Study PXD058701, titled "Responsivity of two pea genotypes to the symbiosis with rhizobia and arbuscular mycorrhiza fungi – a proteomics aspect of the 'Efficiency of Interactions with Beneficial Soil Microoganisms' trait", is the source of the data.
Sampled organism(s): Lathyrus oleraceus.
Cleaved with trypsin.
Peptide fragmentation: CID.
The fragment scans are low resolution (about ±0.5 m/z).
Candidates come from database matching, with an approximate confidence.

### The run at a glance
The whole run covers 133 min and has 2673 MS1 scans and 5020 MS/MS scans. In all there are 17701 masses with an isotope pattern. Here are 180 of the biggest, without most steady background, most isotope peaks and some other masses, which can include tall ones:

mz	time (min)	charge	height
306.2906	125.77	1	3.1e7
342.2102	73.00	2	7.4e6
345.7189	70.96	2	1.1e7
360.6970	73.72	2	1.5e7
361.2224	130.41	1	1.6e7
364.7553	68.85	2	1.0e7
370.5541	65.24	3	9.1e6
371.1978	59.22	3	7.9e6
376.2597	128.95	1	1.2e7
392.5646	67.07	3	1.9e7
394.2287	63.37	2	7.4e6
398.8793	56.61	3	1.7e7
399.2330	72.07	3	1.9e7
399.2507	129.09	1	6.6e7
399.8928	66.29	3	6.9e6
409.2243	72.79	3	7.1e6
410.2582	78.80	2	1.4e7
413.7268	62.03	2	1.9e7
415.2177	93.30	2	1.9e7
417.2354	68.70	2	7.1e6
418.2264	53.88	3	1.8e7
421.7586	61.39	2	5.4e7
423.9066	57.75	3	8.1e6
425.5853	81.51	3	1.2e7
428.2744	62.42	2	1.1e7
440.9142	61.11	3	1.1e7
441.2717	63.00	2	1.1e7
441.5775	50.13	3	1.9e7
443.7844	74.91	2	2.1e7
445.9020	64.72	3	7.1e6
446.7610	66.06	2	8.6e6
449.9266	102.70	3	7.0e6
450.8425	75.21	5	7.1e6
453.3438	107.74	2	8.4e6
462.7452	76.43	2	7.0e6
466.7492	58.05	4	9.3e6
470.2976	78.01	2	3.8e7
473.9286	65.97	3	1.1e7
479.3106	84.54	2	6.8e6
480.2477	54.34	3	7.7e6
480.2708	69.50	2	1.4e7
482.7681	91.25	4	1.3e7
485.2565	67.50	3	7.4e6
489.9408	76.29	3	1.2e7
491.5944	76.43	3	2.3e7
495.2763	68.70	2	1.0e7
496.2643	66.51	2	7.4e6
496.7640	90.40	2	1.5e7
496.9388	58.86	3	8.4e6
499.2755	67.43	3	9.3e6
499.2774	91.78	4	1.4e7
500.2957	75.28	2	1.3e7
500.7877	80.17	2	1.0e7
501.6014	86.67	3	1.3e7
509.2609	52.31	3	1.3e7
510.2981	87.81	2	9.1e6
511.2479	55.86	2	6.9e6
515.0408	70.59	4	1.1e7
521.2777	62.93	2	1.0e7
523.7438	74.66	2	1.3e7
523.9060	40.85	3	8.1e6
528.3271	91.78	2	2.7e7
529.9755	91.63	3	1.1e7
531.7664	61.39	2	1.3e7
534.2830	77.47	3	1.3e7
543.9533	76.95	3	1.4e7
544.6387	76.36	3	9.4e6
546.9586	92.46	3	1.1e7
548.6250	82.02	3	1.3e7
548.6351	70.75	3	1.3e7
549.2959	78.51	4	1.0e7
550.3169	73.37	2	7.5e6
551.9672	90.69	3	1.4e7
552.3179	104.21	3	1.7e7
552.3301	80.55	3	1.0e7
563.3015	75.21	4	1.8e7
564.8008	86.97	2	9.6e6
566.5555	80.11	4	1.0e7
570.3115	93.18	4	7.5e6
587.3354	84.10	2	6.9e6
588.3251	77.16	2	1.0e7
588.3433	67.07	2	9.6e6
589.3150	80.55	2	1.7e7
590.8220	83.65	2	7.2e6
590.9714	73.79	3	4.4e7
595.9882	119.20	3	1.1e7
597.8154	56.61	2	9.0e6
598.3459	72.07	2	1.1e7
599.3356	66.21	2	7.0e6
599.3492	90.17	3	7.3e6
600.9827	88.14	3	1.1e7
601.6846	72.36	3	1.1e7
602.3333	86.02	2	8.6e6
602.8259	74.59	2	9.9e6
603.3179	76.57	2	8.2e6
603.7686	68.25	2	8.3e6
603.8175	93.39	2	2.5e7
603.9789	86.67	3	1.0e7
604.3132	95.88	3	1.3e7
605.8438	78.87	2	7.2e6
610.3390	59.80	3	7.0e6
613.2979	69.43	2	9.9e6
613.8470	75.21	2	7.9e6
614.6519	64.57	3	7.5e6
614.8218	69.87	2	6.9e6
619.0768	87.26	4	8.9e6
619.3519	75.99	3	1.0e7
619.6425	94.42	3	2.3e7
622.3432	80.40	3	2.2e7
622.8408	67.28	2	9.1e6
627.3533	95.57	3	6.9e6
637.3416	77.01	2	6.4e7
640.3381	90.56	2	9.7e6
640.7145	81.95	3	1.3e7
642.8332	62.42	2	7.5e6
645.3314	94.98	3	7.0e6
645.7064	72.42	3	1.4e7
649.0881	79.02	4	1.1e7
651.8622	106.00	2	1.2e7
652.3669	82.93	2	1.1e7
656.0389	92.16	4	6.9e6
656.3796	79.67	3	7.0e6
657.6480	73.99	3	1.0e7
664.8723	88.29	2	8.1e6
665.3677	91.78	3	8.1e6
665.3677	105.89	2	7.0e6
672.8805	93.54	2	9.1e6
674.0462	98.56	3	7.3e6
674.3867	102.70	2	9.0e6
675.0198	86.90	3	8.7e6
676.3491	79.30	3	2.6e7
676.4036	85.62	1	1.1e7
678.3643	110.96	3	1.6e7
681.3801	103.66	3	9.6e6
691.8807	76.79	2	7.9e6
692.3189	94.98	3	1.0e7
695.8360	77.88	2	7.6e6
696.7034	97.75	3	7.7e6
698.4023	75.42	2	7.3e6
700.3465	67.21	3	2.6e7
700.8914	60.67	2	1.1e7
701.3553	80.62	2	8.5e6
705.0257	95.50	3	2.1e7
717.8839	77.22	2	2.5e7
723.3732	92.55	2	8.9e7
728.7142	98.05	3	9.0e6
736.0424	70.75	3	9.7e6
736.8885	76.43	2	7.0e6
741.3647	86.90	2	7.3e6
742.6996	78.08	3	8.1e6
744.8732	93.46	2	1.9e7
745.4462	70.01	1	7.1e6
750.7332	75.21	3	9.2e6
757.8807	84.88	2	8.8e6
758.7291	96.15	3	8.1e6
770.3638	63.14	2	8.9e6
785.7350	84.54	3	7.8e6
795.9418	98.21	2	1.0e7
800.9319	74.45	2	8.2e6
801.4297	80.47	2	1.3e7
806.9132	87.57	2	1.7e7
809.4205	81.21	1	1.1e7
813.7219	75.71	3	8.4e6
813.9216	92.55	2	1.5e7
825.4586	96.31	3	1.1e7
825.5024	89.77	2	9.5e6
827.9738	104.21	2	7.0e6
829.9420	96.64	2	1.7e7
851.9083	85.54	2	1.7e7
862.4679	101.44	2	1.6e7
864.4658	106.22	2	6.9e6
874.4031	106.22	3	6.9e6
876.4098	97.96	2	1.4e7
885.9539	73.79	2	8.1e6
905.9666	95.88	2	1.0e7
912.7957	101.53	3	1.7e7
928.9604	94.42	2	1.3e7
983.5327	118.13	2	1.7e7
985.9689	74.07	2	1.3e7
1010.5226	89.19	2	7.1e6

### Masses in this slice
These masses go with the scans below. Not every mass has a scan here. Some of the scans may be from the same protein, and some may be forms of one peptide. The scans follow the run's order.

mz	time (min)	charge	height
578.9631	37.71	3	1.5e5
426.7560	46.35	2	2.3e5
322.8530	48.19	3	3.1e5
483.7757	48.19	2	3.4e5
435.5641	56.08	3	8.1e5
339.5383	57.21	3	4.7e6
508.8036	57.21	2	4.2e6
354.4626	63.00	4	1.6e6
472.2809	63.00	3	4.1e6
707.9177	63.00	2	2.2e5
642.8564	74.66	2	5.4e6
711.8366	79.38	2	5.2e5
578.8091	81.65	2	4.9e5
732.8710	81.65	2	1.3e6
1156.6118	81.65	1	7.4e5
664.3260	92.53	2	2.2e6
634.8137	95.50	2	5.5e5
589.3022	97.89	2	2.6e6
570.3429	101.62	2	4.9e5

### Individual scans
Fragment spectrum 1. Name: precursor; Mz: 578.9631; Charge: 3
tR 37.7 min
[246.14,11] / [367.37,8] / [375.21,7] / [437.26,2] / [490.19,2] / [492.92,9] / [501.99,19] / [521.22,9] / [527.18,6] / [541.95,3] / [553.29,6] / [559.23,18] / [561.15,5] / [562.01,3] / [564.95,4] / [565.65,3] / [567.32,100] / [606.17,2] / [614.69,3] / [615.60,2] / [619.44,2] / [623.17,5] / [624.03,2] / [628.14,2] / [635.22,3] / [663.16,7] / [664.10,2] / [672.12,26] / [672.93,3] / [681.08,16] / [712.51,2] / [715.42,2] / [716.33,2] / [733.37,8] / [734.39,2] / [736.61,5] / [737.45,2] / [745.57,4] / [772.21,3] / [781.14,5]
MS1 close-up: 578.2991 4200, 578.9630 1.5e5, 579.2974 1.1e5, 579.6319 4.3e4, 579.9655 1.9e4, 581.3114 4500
Peptide: HRRPADENIRDEAR (confidence 99%)
Peak labels:
246.14	y(2)
375.21	y(3)
437.26	y(7)^2
490.19	y(4)
492.92	y(8)-H2O^2
501.99	y(8)^2
521.22	b(13)^3
559.23	y(9)^2
672.12	b(11)-H2O^2
681.08	b(11)^2
715.42	b(6)-H2O
716.33	b(6)-NH3
733.37	b(6)
734.39	b(6) M+1
745.57	b(12)^2

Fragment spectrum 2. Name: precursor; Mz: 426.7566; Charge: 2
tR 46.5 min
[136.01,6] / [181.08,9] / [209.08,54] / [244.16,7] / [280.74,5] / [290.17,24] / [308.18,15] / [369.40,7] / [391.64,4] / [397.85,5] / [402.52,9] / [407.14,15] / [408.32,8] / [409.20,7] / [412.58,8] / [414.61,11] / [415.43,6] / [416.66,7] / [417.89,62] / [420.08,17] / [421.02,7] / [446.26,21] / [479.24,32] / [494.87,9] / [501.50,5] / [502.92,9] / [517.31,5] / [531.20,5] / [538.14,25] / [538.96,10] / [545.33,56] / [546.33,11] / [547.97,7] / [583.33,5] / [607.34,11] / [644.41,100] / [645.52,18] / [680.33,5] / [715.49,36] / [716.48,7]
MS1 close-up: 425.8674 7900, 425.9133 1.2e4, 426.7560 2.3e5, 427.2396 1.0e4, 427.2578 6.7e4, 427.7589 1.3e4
Peptide: HAVVGLTR (confidence 99%)
Peak labels:
181.08	a(2)
209.08	b(2)
290.17	b(3)-H2O
308.18	b(3)
407.14	b(4)
417.89	p-H2O^2
446.26	y(4)
545.33	y(5)
546.33	y(5) M+1
644.41	y(6)
645.52	y(6) M+1
715.49	y(7)
716.48	y(7) M+1

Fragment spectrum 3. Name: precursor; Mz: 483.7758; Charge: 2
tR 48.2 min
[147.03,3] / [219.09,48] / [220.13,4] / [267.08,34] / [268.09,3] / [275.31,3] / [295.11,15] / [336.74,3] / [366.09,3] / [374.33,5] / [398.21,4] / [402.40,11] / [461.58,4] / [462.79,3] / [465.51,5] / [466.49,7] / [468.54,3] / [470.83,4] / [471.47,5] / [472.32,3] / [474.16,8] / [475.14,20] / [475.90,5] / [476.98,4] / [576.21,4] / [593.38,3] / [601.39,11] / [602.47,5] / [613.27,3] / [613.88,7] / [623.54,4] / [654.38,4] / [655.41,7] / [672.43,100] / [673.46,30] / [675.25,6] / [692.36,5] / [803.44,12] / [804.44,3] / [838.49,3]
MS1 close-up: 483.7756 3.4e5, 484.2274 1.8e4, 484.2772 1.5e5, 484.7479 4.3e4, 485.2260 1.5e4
Peptide: YMANIVKK (confidence 99%)
Peak labels:
147.03	y(1)
267.08	a(2)
275.31	y(2)
295.11	b(2)
336.74	y(6)^2
366.09	b(3)
374.33	y(3)
402.40	y(7)^2
576.21	b(5)-NH3
593.38	b(5)
601.39	y(5)
602.47	y(5) M+1
654.38	y(6)-H2O
655.41	y(6)-NH3
672.43	y(6)
673.46	y(6) M+1
675.25	b(6)-NH3
692.36	b(6)
803.44	y(7)
804.44	y(7) M+1

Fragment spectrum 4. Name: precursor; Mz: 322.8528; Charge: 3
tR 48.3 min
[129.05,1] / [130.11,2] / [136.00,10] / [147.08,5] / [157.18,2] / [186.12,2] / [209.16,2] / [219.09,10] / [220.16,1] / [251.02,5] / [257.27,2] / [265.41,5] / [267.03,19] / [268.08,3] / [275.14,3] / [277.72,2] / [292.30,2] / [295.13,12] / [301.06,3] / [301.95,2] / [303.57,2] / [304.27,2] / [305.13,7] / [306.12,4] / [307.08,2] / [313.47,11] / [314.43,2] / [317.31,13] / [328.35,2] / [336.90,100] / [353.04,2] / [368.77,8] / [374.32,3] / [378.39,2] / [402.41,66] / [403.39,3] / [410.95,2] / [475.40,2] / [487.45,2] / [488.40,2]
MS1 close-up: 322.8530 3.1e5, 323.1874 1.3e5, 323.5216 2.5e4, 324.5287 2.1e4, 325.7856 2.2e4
The same neutral mass as scan 3, in a different charge state and at about the same time. Recurring here: that scan's b(2), y(1), y(2), y(3), y(6)^2 and y(7)^2.
Peptide: YMANIVKK (confidence 99%)
Peak labels:
136.00	immonium Y
147.08	y(1)
275.14	y(2)
295.13	b(2)
336.90	y(6)^2
374.32	y(3)
402.41	y(7)^2
487.45	y(4)

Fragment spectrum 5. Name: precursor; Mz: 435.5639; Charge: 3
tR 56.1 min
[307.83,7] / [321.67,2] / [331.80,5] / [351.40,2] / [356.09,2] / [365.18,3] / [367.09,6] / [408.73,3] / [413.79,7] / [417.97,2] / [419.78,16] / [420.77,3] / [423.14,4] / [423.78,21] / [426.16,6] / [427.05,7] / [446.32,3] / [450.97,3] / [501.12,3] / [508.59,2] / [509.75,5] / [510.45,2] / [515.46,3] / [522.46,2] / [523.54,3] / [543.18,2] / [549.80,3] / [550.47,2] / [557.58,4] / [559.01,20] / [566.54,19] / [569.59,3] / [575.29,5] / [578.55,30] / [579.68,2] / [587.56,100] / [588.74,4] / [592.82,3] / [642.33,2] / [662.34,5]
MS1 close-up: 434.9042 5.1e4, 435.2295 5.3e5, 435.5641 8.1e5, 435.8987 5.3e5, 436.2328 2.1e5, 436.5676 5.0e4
Peptide: GDLKEVSEEVAK picked at isotope +1 (confidence 90%)
Peak labels:
446.32	y(4)
543.18	b(5)
566.54	y(10)^2
575.29	y(5)
642.33	b(6)
662.34	y(6)

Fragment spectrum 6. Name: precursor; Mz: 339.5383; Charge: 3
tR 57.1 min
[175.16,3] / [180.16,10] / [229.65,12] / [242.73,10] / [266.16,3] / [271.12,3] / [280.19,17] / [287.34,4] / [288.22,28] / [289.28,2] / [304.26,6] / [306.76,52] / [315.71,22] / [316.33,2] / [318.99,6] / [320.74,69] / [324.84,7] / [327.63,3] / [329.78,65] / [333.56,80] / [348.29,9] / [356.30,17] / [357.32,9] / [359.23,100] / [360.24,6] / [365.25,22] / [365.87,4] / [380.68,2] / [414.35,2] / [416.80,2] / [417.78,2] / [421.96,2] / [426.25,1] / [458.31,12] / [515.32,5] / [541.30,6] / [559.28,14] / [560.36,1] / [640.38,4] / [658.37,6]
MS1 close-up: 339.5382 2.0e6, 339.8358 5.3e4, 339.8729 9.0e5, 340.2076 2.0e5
Peptide: FRPGTVALR (confidence 99%)
Peak labels:
175.16	y(1)
180.16	y(3)^2
229.65	b(4)^2 or y(4)^2
280.19	y(5)^2 or b(5)^2
288.22	y(2)
304.26	b(2)
320.74	b(6)-H2O^2
329.78	b(6)^2
333.56	p-H2O^3
348.29	y(7)-H2O^2
356.30	b(7)-H2O^2
359.23	y(3)
360.24	y(3) M+1
365.25	b(7)^2
421.96	b(8)^2
458.31	y(4) or b(4)
559.28	b(5) or y(5)
640.38	b(6)-H2O
658.37	b(6)

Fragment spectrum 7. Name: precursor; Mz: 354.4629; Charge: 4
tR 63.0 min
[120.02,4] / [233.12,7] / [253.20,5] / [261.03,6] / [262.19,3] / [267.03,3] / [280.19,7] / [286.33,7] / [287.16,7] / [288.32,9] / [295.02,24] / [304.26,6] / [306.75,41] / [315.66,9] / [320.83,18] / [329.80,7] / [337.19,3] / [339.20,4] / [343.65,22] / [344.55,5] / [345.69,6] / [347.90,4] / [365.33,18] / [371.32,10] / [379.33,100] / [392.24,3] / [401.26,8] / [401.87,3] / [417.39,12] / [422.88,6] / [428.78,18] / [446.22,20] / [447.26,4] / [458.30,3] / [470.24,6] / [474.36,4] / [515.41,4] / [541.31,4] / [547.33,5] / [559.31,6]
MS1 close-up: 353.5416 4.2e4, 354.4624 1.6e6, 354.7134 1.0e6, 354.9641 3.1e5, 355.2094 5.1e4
Relative to scan 6, this peptide measures about 398.23 Da heavier. Recurring here: that scan's b(2), b(6)^2, b(7)^2 and y(2). Shifted by that mass, divided by the ion's charge: scan 6's y(3)^2 to 379.33 (y(6)^2 here).
Peptide: FRPGTVALREIR (confidence 99%)
Peak labels:
288.32	y(2)
304.26	b(2)
320.83	b(6)-H2O^2
329.80	b(6)^2
365.33	b(7)^2
379.33	y(6)^2
401.26	b(3)
417.39	y(3)
428.78	y(7)^2
458.30	b(4)
541.31	b(5)-H2O
559.31	b(5)

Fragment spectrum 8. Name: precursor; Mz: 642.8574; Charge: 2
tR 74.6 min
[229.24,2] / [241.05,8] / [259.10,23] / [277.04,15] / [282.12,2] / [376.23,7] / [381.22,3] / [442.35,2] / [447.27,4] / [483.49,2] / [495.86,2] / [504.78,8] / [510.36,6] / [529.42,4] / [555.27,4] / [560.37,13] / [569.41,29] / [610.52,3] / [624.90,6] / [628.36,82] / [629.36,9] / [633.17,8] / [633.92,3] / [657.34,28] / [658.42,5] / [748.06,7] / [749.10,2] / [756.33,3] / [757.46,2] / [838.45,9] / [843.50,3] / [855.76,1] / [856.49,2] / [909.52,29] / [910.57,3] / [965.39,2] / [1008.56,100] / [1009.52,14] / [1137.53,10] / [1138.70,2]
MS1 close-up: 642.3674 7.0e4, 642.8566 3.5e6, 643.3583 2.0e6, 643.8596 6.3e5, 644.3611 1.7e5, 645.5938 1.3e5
Peptide: KLAESVPLAVEE (confidence 99%)
Peak labels:
259.10	y(2)-H2O
277.04	y(2)
376.23	y(3)
442.35	b(4)
447.27	y(4)
504.78	b(10)^2
529.42	b(5)
560.37	y(5)
569.41	b(11)^2
610.52	b(6)-H2O
628.36	b(6)
629.36	b(6) M+1
657.34	y(6)
658.42	y(6) M+1
756.33	y(7)
757.46	y(7) M+1
838.45	b(8)
843.50	y(8)
909.52	b(9)
910.57	b(9) M+1
1008.56	b(10)
1009.52	b(10) M+1
1137.53	b(11)

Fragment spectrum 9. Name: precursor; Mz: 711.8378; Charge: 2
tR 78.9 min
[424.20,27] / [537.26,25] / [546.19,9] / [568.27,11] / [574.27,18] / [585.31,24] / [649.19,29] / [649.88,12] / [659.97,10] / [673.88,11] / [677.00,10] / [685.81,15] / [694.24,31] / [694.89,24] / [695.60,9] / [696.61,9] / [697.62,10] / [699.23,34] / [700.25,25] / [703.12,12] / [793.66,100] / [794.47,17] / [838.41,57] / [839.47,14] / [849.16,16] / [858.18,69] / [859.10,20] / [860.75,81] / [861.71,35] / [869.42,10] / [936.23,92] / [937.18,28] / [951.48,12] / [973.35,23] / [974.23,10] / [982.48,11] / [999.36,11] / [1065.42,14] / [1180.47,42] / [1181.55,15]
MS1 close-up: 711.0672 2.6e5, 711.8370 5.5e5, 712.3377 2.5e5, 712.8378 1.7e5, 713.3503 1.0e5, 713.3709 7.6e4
Peptide: NQDNIDWINYK (confidence 99%)
Peak labels:
424.20	y(3)
537.26	y(4)
568.27	b(5)-NH3
585.31	b(5)
838.41	y(6)
839.47	y(6) M+1
951.48	y(7)
982.48	b(8)-NH3
999.36	b(8)
1065.42	y(8)
1180.47	y(9)
1181.55	y(9) M+1

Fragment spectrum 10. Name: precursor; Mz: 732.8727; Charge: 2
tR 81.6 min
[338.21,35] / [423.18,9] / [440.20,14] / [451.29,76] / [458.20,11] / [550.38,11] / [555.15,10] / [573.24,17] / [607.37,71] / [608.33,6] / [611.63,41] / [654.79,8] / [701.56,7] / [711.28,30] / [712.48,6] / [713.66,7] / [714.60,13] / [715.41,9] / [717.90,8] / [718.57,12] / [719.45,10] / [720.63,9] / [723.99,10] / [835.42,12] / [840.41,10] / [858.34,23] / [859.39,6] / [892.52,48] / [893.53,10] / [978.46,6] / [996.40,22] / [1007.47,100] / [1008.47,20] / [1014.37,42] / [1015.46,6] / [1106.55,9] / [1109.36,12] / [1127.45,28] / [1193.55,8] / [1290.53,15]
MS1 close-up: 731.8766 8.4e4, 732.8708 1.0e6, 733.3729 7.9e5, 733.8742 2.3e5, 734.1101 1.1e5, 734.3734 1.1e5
Peptide: GVDSVDGVEGVLYR (confidence 99%)
Peak labels:
338.21	y(2)
440.20	b(5)-H2O
451.29	y(3)
458.20	b(5)
550.38	y(4)
555.15	b(6)-H2O
573.24	b(6)
607.37	y(5)
608.33	y(5) M+1
654.79	y(12)^2
711.28	b(8)-H2O
723.99	p-H2O^2
835.42	y(7)
840.41	b(9)-H2O
858.34	b(9)
859.39	b(9) M+1
892.52	y(8)
893.53	y(8) M+1
996.40	b(11)-H2O
1007.47	y(9)
1008.47	y(9) M+1
1014.37	b(11)
1015.46	b(11) M+1
1106.55	y(10)
1127.45	b(12)
1193.55	y(11)
1290.53	b(13)

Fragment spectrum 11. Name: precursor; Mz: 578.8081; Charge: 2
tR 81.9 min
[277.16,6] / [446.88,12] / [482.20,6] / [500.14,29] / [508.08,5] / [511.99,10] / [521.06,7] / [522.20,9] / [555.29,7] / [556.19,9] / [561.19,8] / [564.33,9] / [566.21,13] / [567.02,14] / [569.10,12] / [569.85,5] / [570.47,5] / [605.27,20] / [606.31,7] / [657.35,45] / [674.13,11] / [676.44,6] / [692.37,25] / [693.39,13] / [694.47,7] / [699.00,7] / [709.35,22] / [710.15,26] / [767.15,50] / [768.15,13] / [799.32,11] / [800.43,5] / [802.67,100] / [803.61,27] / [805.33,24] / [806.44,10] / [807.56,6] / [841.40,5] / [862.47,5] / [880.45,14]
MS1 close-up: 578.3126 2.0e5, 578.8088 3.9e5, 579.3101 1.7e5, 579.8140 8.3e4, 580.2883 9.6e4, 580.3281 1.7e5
Against scan 8, this peptide measures about 128.10 Da lighter. Shared peaks include that scan's y(2), y(4) and y(6). Shifted by that mass: scan 8's b(6) to 500.14 (b(5) here), b(8) to 710.15 (b(7) here), b(10) to 880.45 (b(9) here).
Peptide: LAESVPLAVEE (confidence 90%)
Peak labels:
277.16	y(2)
446.88	y(4)
482.20	b(5)-H2O
500.14	b(5)
569.85	p-H2O^2
657.35	y(6)
692.37	b(7)-H2O
693.39	b(7)-H2O M+1
710.15	b(7)
862.47	b(9)-H2O
880.45	b(9)

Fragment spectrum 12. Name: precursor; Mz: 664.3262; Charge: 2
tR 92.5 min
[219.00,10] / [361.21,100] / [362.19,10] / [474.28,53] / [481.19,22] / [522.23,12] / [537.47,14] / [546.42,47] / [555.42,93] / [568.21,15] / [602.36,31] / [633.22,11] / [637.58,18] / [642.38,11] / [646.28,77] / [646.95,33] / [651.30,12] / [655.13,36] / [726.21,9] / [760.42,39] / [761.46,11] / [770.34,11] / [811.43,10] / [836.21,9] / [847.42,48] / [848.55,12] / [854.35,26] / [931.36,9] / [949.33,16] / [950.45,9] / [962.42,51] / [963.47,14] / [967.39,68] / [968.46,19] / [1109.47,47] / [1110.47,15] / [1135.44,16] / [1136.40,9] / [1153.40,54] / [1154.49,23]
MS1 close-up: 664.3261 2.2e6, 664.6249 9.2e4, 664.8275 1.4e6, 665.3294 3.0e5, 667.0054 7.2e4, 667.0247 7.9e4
Peptide: AFFDSTGQLWR (confidence 99%)
Peak labels:
219.00	b(2)
361.21	y(2)
362.19	y(2) M+1
474.28	y(3)
481.19	b(4)
555.42	y(9)^2
568.21	b(5)
602.36	y(4)
642.38	y(5)-NH3
651.30	b(6)-H2O
655.13	p-H2O^2
726.21	b(7)
760.42	y(6)
761.46	y(6) M+1
847.42	y(7)
848.55	y(7) M+1
854.35	b(8)
949.33	b(9)-H2O
950.45	b(9)-H2O M+1
962.42	y(8)
963.47	y(8) M+1
967.39	b(9)
968.46	b(9) M+1
1109.47	y(9)
1110.47	y(9) M+1
1135.44	b(10)-H2O
1136.40	b(10)-H2O M+1
1153.40	b(10)
1154.49	b(10) M+1

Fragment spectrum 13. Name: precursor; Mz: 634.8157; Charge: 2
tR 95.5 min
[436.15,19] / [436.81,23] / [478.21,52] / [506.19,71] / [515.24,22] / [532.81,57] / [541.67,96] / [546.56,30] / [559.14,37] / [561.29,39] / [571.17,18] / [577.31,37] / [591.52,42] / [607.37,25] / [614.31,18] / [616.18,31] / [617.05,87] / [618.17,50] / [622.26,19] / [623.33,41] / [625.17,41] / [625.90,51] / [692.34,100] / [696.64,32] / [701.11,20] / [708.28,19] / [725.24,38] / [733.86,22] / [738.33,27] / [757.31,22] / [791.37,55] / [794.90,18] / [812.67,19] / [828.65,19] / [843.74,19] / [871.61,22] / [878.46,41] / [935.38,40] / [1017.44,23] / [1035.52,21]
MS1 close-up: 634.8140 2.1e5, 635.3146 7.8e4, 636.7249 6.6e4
Peptide: ADFGSVMDVLSK (confidence 99%)
Peak labels:
478.21	b(5)
541.67	y(10)^2
561.29	y(5)
577.31	b(6)
625.90	p-H2O^2
692.34	y(6)
708.28	b(7)
791.37	y(7)
878.46	y(8)
935.38	y(9)
1017.44	b(10)-H2O
1035.52	b(10)

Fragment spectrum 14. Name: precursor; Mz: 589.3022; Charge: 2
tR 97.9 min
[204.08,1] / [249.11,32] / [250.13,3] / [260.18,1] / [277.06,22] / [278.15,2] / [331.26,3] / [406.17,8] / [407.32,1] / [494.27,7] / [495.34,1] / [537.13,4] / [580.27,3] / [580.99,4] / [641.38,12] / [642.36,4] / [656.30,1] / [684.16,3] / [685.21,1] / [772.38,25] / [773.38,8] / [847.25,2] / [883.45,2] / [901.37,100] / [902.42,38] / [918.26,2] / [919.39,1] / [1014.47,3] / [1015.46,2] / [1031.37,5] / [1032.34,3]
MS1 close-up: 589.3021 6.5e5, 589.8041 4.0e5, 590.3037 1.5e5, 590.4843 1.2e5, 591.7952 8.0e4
Peptide: YLEMFYALK (confidence 99%)
Peak labels:
249.11	a(2)
260.18	y(2)
277.06	b(2)
331.26	y(3)
406.17	b(3)
407.32	b(3) M+1
494.27	y(4)
495.34	y(4) M+1
537.13	b(4)
580.27	p-H2O^2
641.38	y(5)
642.36	y(5) M+1
684.16	b(5)
685.21	b(5) M+1
772.38	y(6)
773.38	y(6) M+1
847.25	b(6)
901.37	y(7)
902.42	y(7) M+1
918.26	b(7)
919.39	b(7) M+1
1014.47	y(8)
1015.46	y(8) M+1
1031.37	b(8)
1032.34	b(8) M+1

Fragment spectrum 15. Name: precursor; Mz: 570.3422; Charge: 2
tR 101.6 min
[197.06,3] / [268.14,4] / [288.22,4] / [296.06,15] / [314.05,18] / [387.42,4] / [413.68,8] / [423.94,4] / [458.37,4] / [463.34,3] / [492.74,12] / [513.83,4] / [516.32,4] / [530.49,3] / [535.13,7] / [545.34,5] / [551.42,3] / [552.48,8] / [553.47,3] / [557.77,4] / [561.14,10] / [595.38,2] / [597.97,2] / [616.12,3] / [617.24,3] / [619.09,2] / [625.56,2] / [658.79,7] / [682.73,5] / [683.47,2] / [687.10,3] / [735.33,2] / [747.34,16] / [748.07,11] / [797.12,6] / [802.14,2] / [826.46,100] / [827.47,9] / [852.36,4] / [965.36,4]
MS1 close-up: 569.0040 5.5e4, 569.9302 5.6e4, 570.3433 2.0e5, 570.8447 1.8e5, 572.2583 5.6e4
Peptide: (+42.01)-ATVPLASAVLR (confidence 99%)
Peak labels:
197.06	b(2)-H2O
288.22	y(2)
296.06	b(3)-H2O
314.05	b(3)
387.42	y(3)
413.68	y(8)^2
458.37	y(4)
463.34	y(9)^2
513.83	y(10)^2
545.34	y(5)
561.14	p-H2O^2
595.38	b(6)
735.33	b(8)-H2O
826.46	y(8)
827.47	y(8) M+1
852.36	b(9)
965.36	b(10)

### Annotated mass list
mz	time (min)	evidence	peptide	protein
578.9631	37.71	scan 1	HRRPADENIRDEAR	threonine synthase (A0A9D4X2Q2)
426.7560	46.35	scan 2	HAVVGLTR	Secoisolariciresinol dehydrogenase-like (A0A9D4ZYN8)
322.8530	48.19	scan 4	YMANIVKK	NAD(P)H dehydrogenase (quinone) (A0A9D4ZWQ6)
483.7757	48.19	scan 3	YMANIVKK	NAD(P)H dehydrogenase (quinone) (A0A9D4ZWQ6)
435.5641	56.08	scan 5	GDLKEVSEEVAK picked at isotope +1	60S acidic ribosomal protein P0 (A0A9D4Y705)
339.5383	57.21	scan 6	FRPGTVALR	Histone H3.2 (P68427)
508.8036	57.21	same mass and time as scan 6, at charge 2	FRPGTVALR	Histone H3.2 (P68427)
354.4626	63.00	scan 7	FRPGTVALREIR	Histone H3.2 (P68427)
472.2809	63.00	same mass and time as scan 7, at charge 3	FRPGTVALREIR	Histone H3.2 (P68427)
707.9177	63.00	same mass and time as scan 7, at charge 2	FRPGTVALREIR	Histone H3.2 (P68427)
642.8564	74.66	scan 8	KLAESVPLAVEE	Sus1
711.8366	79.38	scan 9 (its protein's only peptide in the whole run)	NQDNIDWINYK	RNA helicase (A0A9D5BM95) (rests on one peptide)
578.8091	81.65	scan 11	LAESVPLAVEE	Sus1
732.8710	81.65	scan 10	GVDSVDGVEGVLYR	NAD(P)H dehydrogenase (quinone) (A0A9D4ZWQ6)
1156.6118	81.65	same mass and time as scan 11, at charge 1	LAESVPLAVEE	Sus1
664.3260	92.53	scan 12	AFFDSTGQLWR	NAD(P)H dehydrogenase (quinone) (A0A9D4ZWQ6)
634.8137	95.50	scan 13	ADFGSVMDVLSK	threonine synthase (A0A9D4X2Q2)
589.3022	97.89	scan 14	YLEMFYALK	Sus1
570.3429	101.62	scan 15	(+42.01)-ATVPLASAVLR	Secoisolariciresinol dehydrogenase-like (A0A9D4ZYN8)

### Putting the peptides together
- Scans 1 and 13: 2 peptides of threonine synthase (KIW84_058014, A0A9D4X2Q2). These scans cover residues 67-80 and 516-527 of its 537 residues.
- Scans 2 and 15: 2 peptides of Secoisolariciresinol dehydrogenase-like (KIW84_073470, A0A9D4ZYN8). These scans cover residues 2-12 and 170-177 of its 271 residues.
- Scans 3, 4, 10 and 12: 3 peptides of NAD(P)H dehydrogenase (quinone) (KIW84_074328, A0A9D4ZWQ6). These scans cover residues 83-96, 150-160 and 250-257 of its 262 residues.
- Scans 6 and 7: 2 peptides of Histone H3.2 (P68427). These scans cover residues 42-53 of its 136 residues.
- Scans 8, 11 and 14: 3 peptides of Sucrose synthase (Sus1, Q9T0M9). These scans cover residues 784-792 and 795-806 of its 806 residues.